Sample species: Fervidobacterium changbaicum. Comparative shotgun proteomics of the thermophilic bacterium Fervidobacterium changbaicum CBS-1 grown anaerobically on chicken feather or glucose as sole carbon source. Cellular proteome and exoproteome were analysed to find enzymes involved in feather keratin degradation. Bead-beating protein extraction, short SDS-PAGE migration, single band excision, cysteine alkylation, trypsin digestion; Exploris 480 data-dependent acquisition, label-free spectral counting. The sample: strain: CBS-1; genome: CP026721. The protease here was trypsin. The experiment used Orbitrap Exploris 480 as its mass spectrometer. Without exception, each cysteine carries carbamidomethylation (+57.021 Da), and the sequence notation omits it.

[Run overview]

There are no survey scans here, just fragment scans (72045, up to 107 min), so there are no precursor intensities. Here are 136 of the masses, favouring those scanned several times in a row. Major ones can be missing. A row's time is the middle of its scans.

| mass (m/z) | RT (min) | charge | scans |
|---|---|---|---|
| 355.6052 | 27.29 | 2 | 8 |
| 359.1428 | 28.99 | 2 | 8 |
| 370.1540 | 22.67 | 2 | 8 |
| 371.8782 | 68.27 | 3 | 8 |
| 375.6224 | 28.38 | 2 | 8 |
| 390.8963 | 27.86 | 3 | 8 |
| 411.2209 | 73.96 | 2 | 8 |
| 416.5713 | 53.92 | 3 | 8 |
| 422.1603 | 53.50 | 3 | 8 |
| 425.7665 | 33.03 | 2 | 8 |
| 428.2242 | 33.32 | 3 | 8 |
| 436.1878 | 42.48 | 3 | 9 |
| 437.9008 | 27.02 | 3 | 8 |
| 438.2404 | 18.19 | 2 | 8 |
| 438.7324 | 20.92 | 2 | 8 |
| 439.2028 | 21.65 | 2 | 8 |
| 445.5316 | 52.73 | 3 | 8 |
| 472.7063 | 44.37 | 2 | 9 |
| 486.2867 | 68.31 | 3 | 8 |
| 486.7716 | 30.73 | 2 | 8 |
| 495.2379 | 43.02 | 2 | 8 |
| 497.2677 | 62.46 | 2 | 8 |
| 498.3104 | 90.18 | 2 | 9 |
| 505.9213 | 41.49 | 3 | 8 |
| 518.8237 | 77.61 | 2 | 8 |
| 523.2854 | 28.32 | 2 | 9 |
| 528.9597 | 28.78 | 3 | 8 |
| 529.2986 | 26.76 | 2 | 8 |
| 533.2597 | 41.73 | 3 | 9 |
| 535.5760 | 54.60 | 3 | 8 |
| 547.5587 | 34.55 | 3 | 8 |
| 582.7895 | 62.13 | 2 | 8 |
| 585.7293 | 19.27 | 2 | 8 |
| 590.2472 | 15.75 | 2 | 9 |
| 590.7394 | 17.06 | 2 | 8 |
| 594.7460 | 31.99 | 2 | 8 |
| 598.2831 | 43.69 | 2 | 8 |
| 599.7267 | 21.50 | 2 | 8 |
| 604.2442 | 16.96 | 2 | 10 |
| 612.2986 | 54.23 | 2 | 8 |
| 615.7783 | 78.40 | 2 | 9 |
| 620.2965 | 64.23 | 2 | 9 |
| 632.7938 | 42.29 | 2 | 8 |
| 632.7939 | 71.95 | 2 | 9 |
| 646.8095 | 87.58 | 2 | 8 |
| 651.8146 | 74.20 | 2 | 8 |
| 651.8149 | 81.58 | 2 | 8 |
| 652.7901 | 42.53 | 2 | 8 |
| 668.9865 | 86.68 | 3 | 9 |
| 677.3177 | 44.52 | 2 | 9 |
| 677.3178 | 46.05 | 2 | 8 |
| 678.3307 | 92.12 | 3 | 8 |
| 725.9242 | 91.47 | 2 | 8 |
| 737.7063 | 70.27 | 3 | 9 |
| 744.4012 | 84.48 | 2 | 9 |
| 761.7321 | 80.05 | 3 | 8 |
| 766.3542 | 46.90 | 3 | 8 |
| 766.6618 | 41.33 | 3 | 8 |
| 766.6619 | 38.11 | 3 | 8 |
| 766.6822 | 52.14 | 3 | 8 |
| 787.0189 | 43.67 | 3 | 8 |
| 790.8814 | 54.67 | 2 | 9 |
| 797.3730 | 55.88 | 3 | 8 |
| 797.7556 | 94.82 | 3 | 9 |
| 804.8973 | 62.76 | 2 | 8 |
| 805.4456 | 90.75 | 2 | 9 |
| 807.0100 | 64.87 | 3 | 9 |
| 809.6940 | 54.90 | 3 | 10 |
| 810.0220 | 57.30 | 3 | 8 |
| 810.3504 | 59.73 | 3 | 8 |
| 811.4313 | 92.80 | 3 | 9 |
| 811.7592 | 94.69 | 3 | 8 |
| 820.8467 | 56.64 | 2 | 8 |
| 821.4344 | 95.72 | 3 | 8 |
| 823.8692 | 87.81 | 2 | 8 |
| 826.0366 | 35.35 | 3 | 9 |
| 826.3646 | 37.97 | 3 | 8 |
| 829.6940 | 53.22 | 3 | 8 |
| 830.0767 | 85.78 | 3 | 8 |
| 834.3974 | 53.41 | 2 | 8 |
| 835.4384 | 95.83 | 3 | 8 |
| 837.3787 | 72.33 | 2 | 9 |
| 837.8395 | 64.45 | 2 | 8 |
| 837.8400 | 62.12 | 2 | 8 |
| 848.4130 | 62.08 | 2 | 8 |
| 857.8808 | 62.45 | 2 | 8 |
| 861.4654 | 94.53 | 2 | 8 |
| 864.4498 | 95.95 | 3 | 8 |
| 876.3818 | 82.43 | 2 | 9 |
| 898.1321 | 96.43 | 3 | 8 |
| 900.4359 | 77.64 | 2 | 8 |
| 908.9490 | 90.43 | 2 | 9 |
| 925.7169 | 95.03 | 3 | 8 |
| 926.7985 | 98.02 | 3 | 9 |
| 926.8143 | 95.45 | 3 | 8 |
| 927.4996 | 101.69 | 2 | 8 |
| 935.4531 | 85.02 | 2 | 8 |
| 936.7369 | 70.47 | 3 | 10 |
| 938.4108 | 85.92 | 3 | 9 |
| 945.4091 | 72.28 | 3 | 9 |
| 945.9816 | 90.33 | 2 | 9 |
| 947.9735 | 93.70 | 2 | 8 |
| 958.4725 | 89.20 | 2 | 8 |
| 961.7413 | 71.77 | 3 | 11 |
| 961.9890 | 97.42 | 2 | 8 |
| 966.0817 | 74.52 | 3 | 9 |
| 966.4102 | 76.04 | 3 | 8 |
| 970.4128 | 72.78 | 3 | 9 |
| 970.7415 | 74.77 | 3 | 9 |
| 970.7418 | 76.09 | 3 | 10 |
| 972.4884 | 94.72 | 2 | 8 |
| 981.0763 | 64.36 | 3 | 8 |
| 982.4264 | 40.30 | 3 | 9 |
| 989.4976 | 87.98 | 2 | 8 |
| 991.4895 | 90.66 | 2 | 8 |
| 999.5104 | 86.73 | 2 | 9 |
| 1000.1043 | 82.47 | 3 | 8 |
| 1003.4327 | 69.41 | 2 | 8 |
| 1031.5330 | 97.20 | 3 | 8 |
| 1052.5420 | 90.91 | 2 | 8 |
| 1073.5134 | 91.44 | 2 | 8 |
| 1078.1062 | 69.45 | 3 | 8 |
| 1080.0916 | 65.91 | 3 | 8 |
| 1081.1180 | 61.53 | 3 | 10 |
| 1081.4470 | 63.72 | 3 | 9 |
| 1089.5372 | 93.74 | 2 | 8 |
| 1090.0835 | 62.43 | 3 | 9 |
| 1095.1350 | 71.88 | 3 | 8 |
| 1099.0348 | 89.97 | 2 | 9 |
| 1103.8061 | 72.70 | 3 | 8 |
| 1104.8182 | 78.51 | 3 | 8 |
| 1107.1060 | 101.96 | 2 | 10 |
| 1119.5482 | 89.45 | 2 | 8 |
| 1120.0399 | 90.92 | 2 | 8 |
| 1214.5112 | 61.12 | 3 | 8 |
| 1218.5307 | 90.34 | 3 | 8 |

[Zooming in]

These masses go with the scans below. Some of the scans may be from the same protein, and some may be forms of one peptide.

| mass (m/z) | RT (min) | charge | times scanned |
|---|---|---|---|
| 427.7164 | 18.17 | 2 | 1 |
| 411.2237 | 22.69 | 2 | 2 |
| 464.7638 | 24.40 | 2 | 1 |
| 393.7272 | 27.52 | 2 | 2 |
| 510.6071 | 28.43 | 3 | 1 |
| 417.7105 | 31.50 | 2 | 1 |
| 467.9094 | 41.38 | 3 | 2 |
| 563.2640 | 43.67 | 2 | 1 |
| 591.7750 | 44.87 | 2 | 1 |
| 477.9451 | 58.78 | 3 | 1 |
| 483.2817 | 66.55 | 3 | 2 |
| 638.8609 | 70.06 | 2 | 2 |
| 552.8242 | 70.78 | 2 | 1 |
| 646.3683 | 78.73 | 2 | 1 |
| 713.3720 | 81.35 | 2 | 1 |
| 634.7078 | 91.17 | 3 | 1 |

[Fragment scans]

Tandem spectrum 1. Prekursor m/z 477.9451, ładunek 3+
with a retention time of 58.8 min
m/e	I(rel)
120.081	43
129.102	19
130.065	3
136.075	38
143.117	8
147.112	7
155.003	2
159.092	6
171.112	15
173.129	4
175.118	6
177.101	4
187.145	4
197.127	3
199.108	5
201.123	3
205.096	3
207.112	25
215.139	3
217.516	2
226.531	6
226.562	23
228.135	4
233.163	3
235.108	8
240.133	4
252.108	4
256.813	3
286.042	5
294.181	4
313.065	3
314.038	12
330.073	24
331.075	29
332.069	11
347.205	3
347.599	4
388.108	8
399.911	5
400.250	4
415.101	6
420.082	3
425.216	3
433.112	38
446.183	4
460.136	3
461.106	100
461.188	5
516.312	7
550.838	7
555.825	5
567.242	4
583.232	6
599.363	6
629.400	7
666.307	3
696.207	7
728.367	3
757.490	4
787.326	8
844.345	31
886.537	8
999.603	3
Shortlist: {"YAPTIEKIEVLR": "98%"}
Fragment annotation: 175.118 (y1); 516.312 (y4); 629.400 (y5); 757.490 (y6); 886.537 (y7); 999.603 (y8); 550.838 (y9++); 599.363 (y10++); 399.911 (y10+++); 235.108 (b2); 207.112 (a2); 136.075 (immonium Y)

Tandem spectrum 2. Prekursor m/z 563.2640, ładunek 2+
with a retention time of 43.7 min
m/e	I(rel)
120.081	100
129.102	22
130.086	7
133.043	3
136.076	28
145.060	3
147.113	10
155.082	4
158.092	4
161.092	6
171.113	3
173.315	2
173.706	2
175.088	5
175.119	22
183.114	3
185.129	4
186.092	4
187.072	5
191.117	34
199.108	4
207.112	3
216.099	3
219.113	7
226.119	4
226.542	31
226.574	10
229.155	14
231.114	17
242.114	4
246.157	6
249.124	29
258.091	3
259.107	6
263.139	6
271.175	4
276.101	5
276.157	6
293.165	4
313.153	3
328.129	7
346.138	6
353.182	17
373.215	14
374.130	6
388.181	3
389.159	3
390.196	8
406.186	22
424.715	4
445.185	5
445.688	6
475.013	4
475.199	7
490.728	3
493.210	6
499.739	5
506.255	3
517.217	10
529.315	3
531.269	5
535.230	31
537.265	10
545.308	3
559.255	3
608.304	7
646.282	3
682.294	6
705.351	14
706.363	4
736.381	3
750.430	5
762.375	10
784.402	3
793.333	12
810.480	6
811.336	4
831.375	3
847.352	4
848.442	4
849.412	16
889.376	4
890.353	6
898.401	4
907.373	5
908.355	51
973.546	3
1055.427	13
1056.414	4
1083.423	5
Shortlist: {"EFSGPAFNEK": "99%"}
Fragment annotation: 147.113 (y1); 276.157 (y2); 390.196 (y3); 537.265 (y4); 608.304 (y5); 705.351 (y6); 353.182 (y6++); 762.375 (y7); 849.412 (y8); 129.102 (y1-H2O); 130.086 (y1-NH3); 259.107 (b2-H2O); 346.138 (b3-H2O); 249.124 (a2); 226.119 (int. GPA); 242.114 (int. SGP); 313.153 (int. SGPA); 120.081 (immonium F)

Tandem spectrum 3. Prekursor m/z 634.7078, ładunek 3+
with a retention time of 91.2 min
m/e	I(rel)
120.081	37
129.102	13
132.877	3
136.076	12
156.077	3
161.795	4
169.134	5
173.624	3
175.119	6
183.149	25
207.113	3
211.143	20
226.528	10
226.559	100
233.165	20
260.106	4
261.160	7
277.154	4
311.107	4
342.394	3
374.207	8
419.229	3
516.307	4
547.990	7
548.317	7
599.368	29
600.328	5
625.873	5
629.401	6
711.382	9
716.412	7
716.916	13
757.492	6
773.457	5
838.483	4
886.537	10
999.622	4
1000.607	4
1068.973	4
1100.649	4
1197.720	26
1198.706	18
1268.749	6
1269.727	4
Against scan 1, this peptide measures about 470.29 Da heavier. Recurring here: that scan's y1, y4, y5, y6, y7, y8 and y10++.
Shortlist: {"IFPLYAPTIEKIEVLR": "99%"}
Fragment annotation: 175.119 (y1); 516.307 (y4); 629.401 (y5); 757.492 (y6); 886.537 (y7); 999.622 (y8); 1100.649 (y9); 1197.720 (y10); 599.368 (y10++); 1268.749 (y11); 716.412 (y12++); 547.990 (y14+++); 261.160 (b2); 625.873 (y11-H2O++); 233.165 (a2); 374.207 (int. PLY); 120.081 (immonium F); 136.076 (immonium Y)

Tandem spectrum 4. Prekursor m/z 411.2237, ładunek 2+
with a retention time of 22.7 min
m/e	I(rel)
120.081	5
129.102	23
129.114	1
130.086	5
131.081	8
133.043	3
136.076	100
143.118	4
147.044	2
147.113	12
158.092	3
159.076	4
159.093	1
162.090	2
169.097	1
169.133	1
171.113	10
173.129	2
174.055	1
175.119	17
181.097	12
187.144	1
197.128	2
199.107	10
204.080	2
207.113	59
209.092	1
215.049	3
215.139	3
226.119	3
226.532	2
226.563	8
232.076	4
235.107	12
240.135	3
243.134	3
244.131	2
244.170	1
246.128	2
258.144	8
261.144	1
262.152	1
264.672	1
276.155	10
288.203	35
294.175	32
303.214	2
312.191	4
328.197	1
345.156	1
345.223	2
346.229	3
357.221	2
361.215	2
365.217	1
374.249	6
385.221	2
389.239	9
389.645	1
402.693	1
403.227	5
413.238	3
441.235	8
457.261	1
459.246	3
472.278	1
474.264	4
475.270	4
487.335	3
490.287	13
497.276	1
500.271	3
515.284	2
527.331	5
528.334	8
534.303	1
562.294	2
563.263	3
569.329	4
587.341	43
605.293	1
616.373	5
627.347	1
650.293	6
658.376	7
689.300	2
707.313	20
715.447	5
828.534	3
Relative to scan 1, this peptide measures about 610.38 Da lighter. Shared peaks include scan 1's b2. Shifted by that mass, divided by the ion's charge: scan 1's y6 to 147.113 (y1 here), y7 to 276.155 (y2 here), y10++ to 294.175 (y5++ here).
Shortlist: {"YAPTIEK": "99%"}
Fragment annotation: 147.113 (y1); 276.155 (y2); 389.239 (y3); 490.287 (y4); 587.341 (y5); 294.175 (y5++); 658.376 (y6); 235.107 (b2); 129.102 (y1-H2O); 130.086 (y1-NH3); 258.144 (y2-H2O); 472.278 (y4-H2O); 569.329 (y5-H2O); 207.113 (a2); 169.097 (int. AP); 171.113 (int. PT-CO); 181.097 (int. PT-H2O); 187.144 (int. TI-CO); 197.128 (int. TI-H2O); 199.107 (int. PT); 215.139 (int. TI); 243.134 (int. IE); 312.191 (int. PTI); 441.235 (int. PTIE); 136.076 (immonium Y)

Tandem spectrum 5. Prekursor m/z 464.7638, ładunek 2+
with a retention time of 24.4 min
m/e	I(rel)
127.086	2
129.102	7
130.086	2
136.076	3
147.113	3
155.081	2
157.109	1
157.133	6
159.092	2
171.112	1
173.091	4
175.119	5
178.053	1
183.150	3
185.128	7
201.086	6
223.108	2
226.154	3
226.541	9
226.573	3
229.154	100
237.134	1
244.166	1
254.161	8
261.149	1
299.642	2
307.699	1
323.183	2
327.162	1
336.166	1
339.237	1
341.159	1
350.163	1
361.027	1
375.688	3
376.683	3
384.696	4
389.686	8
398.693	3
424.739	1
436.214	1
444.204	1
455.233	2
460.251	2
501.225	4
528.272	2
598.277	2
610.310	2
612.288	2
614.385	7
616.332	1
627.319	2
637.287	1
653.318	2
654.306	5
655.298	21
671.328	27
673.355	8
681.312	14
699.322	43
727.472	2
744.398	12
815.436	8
Shortlist: {"IAAGGVGVER": "90%"}
Fragment annotation: 175.119 (y1); 460.251 (y4); 744.398 (y8); 815.436 (y9); 185.128 (b2); 157.109 (y1-H2O); 157.133 (a2)

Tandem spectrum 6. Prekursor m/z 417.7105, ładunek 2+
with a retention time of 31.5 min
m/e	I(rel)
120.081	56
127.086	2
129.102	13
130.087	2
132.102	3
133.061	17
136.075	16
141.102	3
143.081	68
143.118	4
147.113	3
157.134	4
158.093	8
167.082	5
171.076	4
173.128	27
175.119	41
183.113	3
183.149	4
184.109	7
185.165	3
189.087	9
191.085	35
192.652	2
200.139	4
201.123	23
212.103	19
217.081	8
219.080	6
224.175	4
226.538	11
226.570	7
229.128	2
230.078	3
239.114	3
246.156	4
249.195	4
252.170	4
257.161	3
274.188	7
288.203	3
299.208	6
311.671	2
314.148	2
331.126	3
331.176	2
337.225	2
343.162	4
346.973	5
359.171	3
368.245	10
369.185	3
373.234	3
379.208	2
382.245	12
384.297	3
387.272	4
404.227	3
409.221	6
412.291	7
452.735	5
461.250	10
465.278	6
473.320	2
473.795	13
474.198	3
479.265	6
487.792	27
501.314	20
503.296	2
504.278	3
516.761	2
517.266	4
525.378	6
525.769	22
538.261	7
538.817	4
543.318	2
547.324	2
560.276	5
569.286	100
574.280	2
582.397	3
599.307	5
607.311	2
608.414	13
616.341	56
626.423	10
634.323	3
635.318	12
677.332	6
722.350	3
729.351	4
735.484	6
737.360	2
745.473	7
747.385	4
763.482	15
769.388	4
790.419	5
Shortlist: {"SMDNLVR": "99%"}
Fragment annotation: 175.119 (y1); 274.188 (y2); 387.272 (y3); 501.314 (y4); 616.341 (y5); 747.385 (y6); 219.080 (b2); 158.093 (y1-NH3); 257.161 (y2-NH3); 599.307 (y5-NH3); 191.085 (a2)

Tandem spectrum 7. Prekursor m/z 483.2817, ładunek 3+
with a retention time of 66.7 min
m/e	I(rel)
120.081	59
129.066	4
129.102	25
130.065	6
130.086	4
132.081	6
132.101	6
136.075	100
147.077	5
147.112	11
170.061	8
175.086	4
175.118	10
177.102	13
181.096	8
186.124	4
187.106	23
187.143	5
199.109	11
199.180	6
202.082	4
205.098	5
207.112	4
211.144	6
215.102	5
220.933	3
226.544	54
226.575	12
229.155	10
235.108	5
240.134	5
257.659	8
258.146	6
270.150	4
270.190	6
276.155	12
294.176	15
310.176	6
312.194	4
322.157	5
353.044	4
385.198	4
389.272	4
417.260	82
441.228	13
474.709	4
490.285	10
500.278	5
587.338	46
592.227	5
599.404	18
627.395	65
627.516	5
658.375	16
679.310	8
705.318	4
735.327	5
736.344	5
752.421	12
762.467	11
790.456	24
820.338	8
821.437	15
Against scan 4, this peptide measures about 626.39 Da heavier. Shared peaks include that scan's y1, y2, y4, y5, y5++ and y6.
Shortlist: {"RIFPLYAPTIEK": "99%"}
Fragment annotation: 147.112 (y1); 276.155 (y2); 490.285 (y4); 587.338 (y5); 294.176 (y5++); 658.375 (y6); 821.437 (y7); 270.190 (b2); 417.260 (b3); 257.659 (b4++); 627.395 (b5); 790.456 (b6); 129.102 (y1-H2O); 130.086 (y1-NH3); 258.146 (y2-H2O); 599.404 (a5); 762.467 (a6); 181.096 (int. PT-H2O); 199.109 (int. PT); 207.112 (int. YA-CO); 211.144 (int. PL); 235.108 (int. YA); 120.081 (immonium F); 136.075 (immonium Y)

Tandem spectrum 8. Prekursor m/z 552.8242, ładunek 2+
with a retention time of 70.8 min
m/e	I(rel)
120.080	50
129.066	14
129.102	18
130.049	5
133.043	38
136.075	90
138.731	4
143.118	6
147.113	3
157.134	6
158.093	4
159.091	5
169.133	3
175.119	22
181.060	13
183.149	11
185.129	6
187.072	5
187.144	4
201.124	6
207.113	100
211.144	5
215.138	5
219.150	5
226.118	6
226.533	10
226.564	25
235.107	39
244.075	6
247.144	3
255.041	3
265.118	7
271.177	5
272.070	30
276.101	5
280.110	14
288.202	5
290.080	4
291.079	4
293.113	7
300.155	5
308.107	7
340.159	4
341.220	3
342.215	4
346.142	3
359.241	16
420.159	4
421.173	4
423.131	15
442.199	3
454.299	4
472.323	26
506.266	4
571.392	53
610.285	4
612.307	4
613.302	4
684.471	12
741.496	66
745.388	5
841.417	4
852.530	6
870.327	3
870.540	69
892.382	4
Shortlist: {"AYEGIVIAIR": "99%"}
Fragment annotation: 175.119 (y1); 288.202 (y2); 359.241 (y3); 472.323 (y4); 571.392 (y5); 684.471 (y6); 741.496 (y7); 870.540 (y8); 235.107 (b2); 421.173 (b4); 158.093 (y1-NH3); 271.177 (y2-NH3); 342.215 (y3-NH3); 852.530 (y8-H2O); 346.142 (b3-H2O); 207.113 (a2); 157.134 (int. IA-CO); 185.129 (int. IA); 187.072 (int. EG); 265.118 (int. YE-CO); 293.113 (int. YE); 300.155 (int. EGI); 136.075 (immonium Y)

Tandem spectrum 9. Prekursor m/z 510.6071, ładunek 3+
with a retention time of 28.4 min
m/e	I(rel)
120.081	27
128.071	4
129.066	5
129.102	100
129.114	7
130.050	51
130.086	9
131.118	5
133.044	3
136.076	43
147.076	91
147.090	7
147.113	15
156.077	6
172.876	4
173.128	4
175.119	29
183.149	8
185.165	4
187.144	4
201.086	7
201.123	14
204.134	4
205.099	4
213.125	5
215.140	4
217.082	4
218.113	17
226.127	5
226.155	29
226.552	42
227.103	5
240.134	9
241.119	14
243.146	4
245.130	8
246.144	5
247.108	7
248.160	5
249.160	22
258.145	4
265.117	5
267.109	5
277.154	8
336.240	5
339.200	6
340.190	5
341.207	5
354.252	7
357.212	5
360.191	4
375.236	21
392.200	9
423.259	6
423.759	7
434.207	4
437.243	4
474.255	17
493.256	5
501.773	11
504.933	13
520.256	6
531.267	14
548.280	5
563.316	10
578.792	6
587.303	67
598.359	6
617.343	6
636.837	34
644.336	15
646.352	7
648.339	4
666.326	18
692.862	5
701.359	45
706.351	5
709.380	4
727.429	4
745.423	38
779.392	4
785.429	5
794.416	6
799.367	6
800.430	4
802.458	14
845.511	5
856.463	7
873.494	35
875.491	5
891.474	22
Shortlist: {"KEVPEFRPGDTVR": "99%"}
Fragment annotation: 175.119 (y1); 375.236 (y3); 644.336 (y6); 800.430 (y7); 474.255 (y8++); 587.303 (y10++); 636.837 (y11++); 701.359 (y12++); 258.145 (b2); 357.212 (b3); 578.792 (y10-NH3++); 240.134 (b2-H2O); 241.119 (b2-NH3); 339.200 (b3-H2O); 437.243 (b4-NH3); 504.933 (precursor-NH3+++); 120.081 (immonium F); 129.114 (immonium R)

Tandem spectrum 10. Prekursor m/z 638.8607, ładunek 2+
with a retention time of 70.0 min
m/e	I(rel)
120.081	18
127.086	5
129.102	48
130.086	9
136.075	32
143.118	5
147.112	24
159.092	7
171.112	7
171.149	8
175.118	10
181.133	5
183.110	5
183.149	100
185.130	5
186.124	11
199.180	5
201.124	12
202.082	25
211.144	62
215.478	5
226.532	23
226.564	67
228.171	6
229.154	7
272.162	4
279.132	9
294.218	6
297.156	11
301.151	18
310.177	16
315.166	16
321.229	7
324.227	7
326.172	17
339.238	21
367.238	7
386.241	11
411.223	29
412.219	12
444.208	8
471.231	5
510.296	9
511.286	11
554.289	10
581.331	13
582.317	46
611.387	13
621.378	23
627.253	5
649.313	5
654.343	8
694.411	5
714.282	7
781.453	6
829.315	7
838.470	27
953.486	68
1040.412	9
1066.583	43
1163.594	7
Shortlist: {"LPLDGSLAVTYK": "99%"}
Fragment annotation: 147.112 (y1); 310.177 (y2); 411.223 (y3); 510.296 (y4); 581.331 (y5); 694.411 (y6); 781.453 (y7); 838.470 (y8); 953.486 (y9); 1066.583 (y10); 582.317 (y11++); 211.144 (b2); 324.227 (b3); 129.102 (y1-H2O); 130.086 (y1-NH3); 183.149 (a2); 143.118 (int. AV-CO); 171.112 (int. AV); 185.130 (int. LA); 201.124 (int. SL); 272.162 (int. SLA); 326.172 (int. PLD); 136.075 (immonium Y)

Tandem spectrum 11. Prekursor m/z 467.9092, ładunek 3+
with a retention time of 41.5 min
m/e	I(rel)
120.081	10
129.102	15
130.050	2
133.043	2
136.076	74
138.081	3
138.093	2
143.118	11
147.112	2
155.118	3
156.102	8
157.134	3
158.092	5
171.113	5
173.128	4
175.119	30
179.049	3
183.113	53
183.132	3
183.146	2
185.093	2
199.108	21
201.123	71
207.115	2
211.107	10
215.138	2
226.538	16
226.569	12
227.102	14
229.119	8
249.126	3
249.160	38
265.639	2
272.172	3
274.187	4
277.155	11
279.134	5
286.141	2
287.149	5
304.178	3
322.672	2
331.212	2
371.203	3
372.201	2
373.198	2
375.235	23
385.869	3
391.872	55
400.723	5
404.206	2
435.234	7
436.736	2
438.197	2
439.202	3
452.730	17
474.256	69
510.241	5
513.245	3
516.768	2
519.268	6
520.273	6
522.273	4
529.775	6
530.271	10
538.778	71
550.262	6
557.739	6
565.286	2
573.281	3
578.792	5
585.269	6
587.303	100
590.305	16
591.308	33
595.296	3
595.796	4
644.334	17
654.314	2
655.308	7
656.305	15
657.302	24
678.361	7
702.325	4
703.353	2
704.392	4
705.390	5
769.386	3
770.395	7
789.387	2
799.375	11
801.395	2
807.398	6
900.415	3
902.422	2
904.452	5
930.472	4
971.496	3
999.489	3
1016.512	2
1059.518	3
Compared with scan 9, the neutral mass is about 128.09 Da lighter. Shared peaks include that scan's y1, y3, y6, y8++ and y10++. Shifted by that mass: that scan's b3 to 229.119 (b2 here).
Shortlist: {"EVPEFRPGDTVR": "99%"}
Fragment annotation: 175.119 (y1); 274.187 (y2); 375.235 (y3); 644.334 (y6); 322.672 (y6++); 400.723 (y7++); 474.256 (y8++); 538.778 (y9++); 587.303 (y10++); 391.872 (y10+++); 229.119 (b2); 158.092 (y1-NH3); 930.472 (y8-NH3); 1059.518 (y9-NH3); 529.775 (y9-H2O++); 578.792 (y10-NH3++); 211.107 (b2-H2O); 201.123 (a2); 199.108 (int. PE-CO); 227.102 (int. PE); 304.178 (int. FR); 530.271 (int. PEFR); 120.081 (immonium F)

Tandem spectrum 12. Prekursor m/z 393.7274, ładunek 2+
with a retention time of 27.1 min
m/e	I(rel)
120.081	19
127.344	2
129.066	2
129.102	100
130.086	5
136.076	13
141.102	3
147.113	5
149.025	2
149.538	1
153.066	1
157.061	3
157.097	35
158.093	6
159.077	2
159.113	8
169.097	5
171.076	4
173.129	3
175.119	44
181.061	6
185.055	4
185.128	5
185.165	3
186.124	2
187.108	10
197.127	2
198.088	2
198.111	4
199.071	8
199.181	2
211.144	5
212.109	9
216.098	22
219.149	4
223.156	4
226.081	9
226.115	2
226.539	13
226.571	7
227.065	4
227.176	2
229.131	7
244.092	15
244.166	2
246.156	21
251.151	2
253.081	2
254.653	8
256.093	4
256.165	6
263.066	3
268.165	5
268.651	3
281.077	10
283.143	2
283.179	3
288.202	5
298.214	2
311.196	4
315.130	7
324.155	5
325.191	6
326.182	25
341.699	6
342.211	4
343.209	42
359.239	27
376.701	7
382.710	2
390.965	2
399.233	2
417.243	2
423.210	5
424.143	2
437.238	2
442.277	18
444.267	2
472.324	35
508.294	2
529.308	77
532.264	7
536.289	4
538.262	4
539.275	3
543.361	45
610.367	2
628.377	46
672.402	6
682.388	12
Shortlist: {"NEALLAR": "99%"}
Fragment annotation: 175.119 (y1); 246.156 (y2); 359.239 (y3); 472.324 (y4); 543.361 (y5); 672.402 (y6); 244.092 (b2); 315.130 (b3); 158.093 (y1-NH3); 229.131 (y2-NH3); 342.211 (y3-NH3); 226.081 (b2-H2O); 227.065 (b2-NH3); 216.098 (a2); 298.214 (int. ALL)

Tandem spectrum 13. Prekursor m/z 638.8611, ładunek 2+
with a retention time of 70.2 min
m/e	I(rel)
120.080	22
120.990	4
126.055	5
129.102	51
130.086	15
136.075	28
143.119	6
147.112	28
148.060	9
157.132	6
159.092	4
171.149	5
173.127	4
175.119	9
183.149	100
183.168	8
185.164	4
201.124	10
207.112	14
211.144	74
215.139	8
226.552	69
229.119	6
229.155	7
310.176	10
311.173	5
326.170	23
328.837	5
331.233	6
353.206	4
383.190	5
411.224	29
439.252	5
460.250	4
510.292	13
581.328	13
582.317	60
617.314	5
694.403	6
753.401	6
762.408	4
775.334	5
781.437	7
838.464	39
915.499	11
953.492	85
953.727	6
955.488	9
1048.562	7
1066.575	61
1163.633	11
The same precursor as scan 10 and at about the same time. Recurring here: that scan's y3, y4, y5, y7, y8, y9, y10 and y11++.
Shortlist: {"LPLDGSLAVTYK": "99%"}
Fragment annotation: 147.112 (y1); 310.176 (y2); 411.224 (y3); 510.292 (y4); 581.328 (y5); 781.437 (y7); 838.464 (y8); 953.492 (y9); 1066.575 (y10); 1163.633 (y11); 582.317 (y11++); 211.144 (b2); 439.252 (b4); 129.102 (y1-H2O); 130.086 (y1-NH3); 1048.562 (y10-H2O); 183.149 (a2); 173.127 (int. SL-CO); 201.124 (int. SL); 229.119 (int. LD); 326.170 (int. PLD); 383.190 (int. PLDG); 136.075 (immonium Y)

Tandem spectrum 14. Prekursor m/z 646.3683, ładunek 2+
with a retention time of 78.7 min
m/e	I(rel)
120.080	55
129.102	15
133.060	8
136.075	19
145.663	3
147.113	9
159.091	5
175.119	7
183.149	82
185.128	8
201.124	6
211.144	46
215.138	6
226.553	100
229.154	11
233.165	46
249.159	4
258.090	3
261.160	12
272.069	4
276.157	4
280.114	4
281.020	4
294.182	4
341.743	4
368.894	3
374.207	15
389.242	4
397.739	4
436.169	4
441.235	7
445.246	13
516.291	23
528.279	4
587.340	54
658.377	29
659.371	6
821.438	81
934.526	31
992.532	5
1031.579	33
Relative to scan 7, this peptide measures about 156.10 Da lighter. The peaks in common include scan 7's y1, y2, y5, y6 and y7. Moved by the same mass: that scan's b3 to 261.160 (b2 here).
Shortlist: {"IFPLYAPTIEK": "99%"}
Fragment annotation: 147.113 (y1); 276.157 (y2); 389.242 (y3); 587.340 (y5); 658.377 (y6); 821.438 (y7); 934.526 (y8); 1031.579 (y9); 516.291 (y9++); 261.160 (b2); 129.102 (y1-H2O); 233.165 (a2); 183.149 (int. PL-CO); 211.144 (int. PL); 215.138 (int. TI); 374.207 (int. PLY); 441.235 (int. PTIE); 445.246 (int. PLYA); 120.080 (immonium F); 136.075 (immonium Y)

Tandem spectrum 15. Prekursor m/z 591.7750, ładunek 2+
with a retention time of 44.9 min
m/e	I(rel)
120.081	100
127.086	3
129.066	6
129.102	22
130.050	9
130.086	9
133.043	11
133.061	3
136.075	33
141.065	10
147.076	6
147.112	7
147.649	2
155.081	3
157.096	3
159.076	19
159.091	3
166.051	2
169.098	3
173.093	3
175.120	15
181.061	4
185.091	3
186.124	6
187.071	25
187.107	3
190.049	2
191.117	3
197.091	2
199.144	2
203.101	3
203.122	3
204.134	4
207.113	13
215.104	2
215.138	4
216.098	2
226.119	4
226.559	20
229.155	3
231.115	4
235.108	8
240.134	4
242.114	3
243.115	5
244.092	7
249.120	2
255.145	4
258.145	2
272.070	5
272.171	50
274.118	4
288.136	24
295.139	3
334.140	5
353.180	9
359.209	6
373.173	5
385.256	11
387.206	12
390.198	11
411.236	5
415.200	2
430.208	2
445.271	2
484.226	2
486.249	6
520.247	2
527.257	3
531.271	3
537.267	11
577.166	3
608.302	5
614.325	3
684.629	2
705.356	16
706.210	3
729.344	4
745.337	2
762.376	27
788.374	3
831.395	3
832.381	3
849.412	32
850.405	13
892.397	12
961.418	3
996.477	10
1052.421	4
Compared with scan 2, the neutral mass is about 57.02 Da heavier. Shared peaks include scan 2's y1, y3, y4, y5, y6, y6++, y7 and y8.
Shortlist: {"GEFSGPAFNEK": "99%"}
Fragment annotation: 147.112 (y1); 390.198 (y3); 537.267 (y4); 608.302 (y5); 705.356 (y6); 353.180 (y6++); 762.376 (y7); 849.412 (y8); 996.477 (y9); 187.071 (b2); 334.140 (b3); 129.102 (y1-H2O); 130.086 (y1-NH3); 258.145 (y2-H2O); 373.173 (y3-NH3); 831.395 (y8-H2O); 832.381 (y8-NH3); 159.076 (a2); 127.086 (int. GP-CO); 155.081 (int. GP); 169.098 (int. PA); 207.113 (int. FS-CO); 216.098 (int. NE-CO); 226.119 (int. GPA); 235.108 (int. FS); 242.114 (int. SGP); 244.092 (int. NE); 430.208 (int. PAFN); 120.081 (immonium F)

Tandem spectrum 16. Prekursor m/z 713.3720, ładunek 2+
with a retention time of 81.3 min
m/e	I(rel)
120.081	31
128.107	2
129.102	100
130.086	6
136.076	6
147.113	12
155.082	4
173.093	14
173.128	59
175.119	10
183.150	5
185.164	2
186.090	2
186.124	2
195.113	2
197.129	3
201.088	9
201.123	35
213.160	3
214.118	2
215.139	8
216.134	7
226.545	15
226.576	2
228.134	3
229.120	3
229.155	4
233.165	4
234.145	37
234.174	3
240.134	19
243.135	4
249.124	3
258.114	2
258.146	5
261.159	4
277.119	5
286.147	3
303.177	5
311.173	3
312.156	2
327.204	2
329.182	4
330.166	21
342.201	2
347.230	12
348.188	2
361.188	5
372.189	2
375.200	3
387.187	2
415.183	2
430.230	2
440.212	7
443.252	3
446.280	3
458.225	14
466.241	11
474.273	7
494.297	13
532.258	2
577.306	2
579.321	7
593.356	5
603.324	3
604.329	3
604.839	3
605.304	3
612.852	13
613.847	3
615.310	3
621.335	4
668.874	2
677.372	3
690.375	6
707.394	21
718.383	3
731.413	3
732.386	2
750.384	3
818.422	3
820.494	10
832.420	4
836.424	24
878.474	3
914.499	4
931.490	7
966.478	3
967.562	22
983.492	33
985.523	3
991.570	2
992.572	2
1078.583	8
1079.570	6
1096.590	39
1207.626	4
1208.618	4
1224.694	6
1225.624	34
Shortlist: {"TVELFEQLYQR": "99%"}
Fragment annotation: 175.119 (y1); 303.177 (y2); 466.241 (y3); 579.321 (y4); 707.394 (y5); 836.424 (y6); 983.492 (y7); 1096.590 (y8); 1225.624 (y9); 201.123 (b2); 330.166 (b3); 443.252 (b4); 286.147 (y2-NH3); 818.422 (y6-H2O); 966.478 (y7-NH3); 1078.583 (y8-H2O); 1207.626 (y9-H2O); 312.156 (b3-H2O); 173.128 (a2); 215.139 (int. EL-CO); 229.120 (int. VE); 233.165 (int. LF-CO); 243.135 (int. EL); 249.124 (int. FE-CO); 261.159 (int. LF); 277.119 (int. FE); 342.201 (int. VEL); 120.081 (immonium F); 136.076 (immonium Y)

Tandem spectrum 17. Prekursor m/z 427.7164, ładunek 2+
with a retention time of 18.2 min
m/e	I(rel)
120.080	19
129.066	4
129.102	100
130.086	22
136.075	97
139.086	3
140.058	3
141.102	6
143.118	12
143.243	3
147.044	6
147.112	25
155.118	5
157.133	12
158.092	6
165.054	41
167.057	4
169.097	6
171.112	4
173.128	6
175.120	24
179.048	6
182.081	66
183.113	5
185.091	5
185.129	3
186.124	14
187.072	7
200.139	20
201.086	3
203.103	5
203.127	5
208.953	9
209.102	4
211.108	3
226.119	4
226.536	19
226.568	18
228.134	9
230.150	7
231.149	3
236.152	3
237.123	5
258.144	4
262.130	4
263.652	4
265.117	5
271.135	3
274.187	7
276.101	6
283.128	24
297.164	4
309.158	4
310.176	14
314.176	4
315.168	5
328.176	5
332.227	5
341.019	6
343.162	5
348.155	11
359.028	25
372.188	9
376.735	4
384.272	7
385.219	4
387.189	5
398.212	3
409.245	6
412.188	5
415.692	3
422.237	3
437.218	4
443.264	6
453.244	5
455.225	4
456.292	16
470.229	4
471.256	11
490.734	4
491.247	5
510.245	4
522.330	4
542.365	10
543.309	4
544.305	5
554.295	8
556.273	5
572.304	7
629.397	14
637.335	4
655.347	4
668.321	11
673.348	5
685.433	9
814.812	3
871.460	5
Shortlist: {"GKGEVTTY": "95%"}
Fragment annotation: 182.081 (y1); 283.128 (y2); 186.124 (b2); 372.188 (b4); 471.256 (b5); 572.304 (b6); 673.348 (b7); 265.117 (y2-H2O); 169.097 (b2-NH3); 226.119 (b3-NH3); 453.244 (b5-H2O); 554.295 (b6-H2O); 655.347 (b7-H2O); 328.176 (b7-H2O++); 443.264 (a5); 544.305 (a6); 315.168 (int. KGE); 387.189 (int. GEVT); 136.075 (immonium Y)

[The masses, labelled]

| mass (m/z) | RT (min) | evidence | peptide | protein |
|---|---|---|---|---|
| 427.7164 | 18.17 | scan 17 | GKGEVTTY | Uncharacterized protein (A0ABX5QQG7) |
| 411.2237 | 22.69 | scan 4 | YAPTIEK | rplS |
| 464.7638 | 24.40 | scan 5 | IAAGGVGVER | rplS |
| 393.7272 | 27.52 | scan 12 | NEALLAR | Uncharacterized protein (A0ABX5QQG7) |
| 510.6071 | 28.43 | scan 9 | KEVPEFRPGDTVR | rplS |
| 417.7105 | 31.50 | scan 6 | SMDNLVR | rplS |
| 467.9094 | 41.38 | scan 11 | EVPEFRPGDTVR | rplS |
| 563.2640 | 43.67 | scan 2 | EFSGPAFNEK | Uncharacterized protein (A0ABX5QQG7) |
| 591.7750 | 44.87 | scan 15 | GEFSGPAFNEK | Uncharacterized protein (A0ABX5QQG7) |
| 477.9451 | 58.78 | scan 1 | YAPTIEKIEVLR | rplS |
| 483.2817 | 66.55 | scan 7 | RIFPLYAPTIEK | rplS |
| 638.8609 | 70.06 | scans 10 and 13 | LPLDGSLAVTYK | Uncharacterized protein (A0ABX5QQG7) |
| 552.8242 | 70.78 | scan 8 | AYEGIVIAIR | rplS |
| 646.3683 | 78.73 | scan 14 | IFPLYAPTIEK | rplS |
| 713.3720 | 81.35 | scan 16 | TVELFEQLYQR | Uncharacterized protein (A0ABX5QQG7) |
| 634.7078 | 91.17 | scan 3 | IFPLYAPTIEKIEVLR | rplS |

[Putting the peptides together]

- Scans 1, 3, 4, 5, 6, 7, 8, 9, 11 and 14: 10 peptides of Large ribosomal subunit protein bL19 (rplS, A0ABX5QQ67). These scans cover residues 2-8, 16-28, 43-52 and 65-90 of its 115 residues.
- Scans 2, 10, 12, 13, 15, 16 and 17: 6 peptides of Uncharacterized protein (CBS1_02425, A0ABX5QQG7). These scans cover residues 76-86, 124-153 and 158-165 of its 219 residues.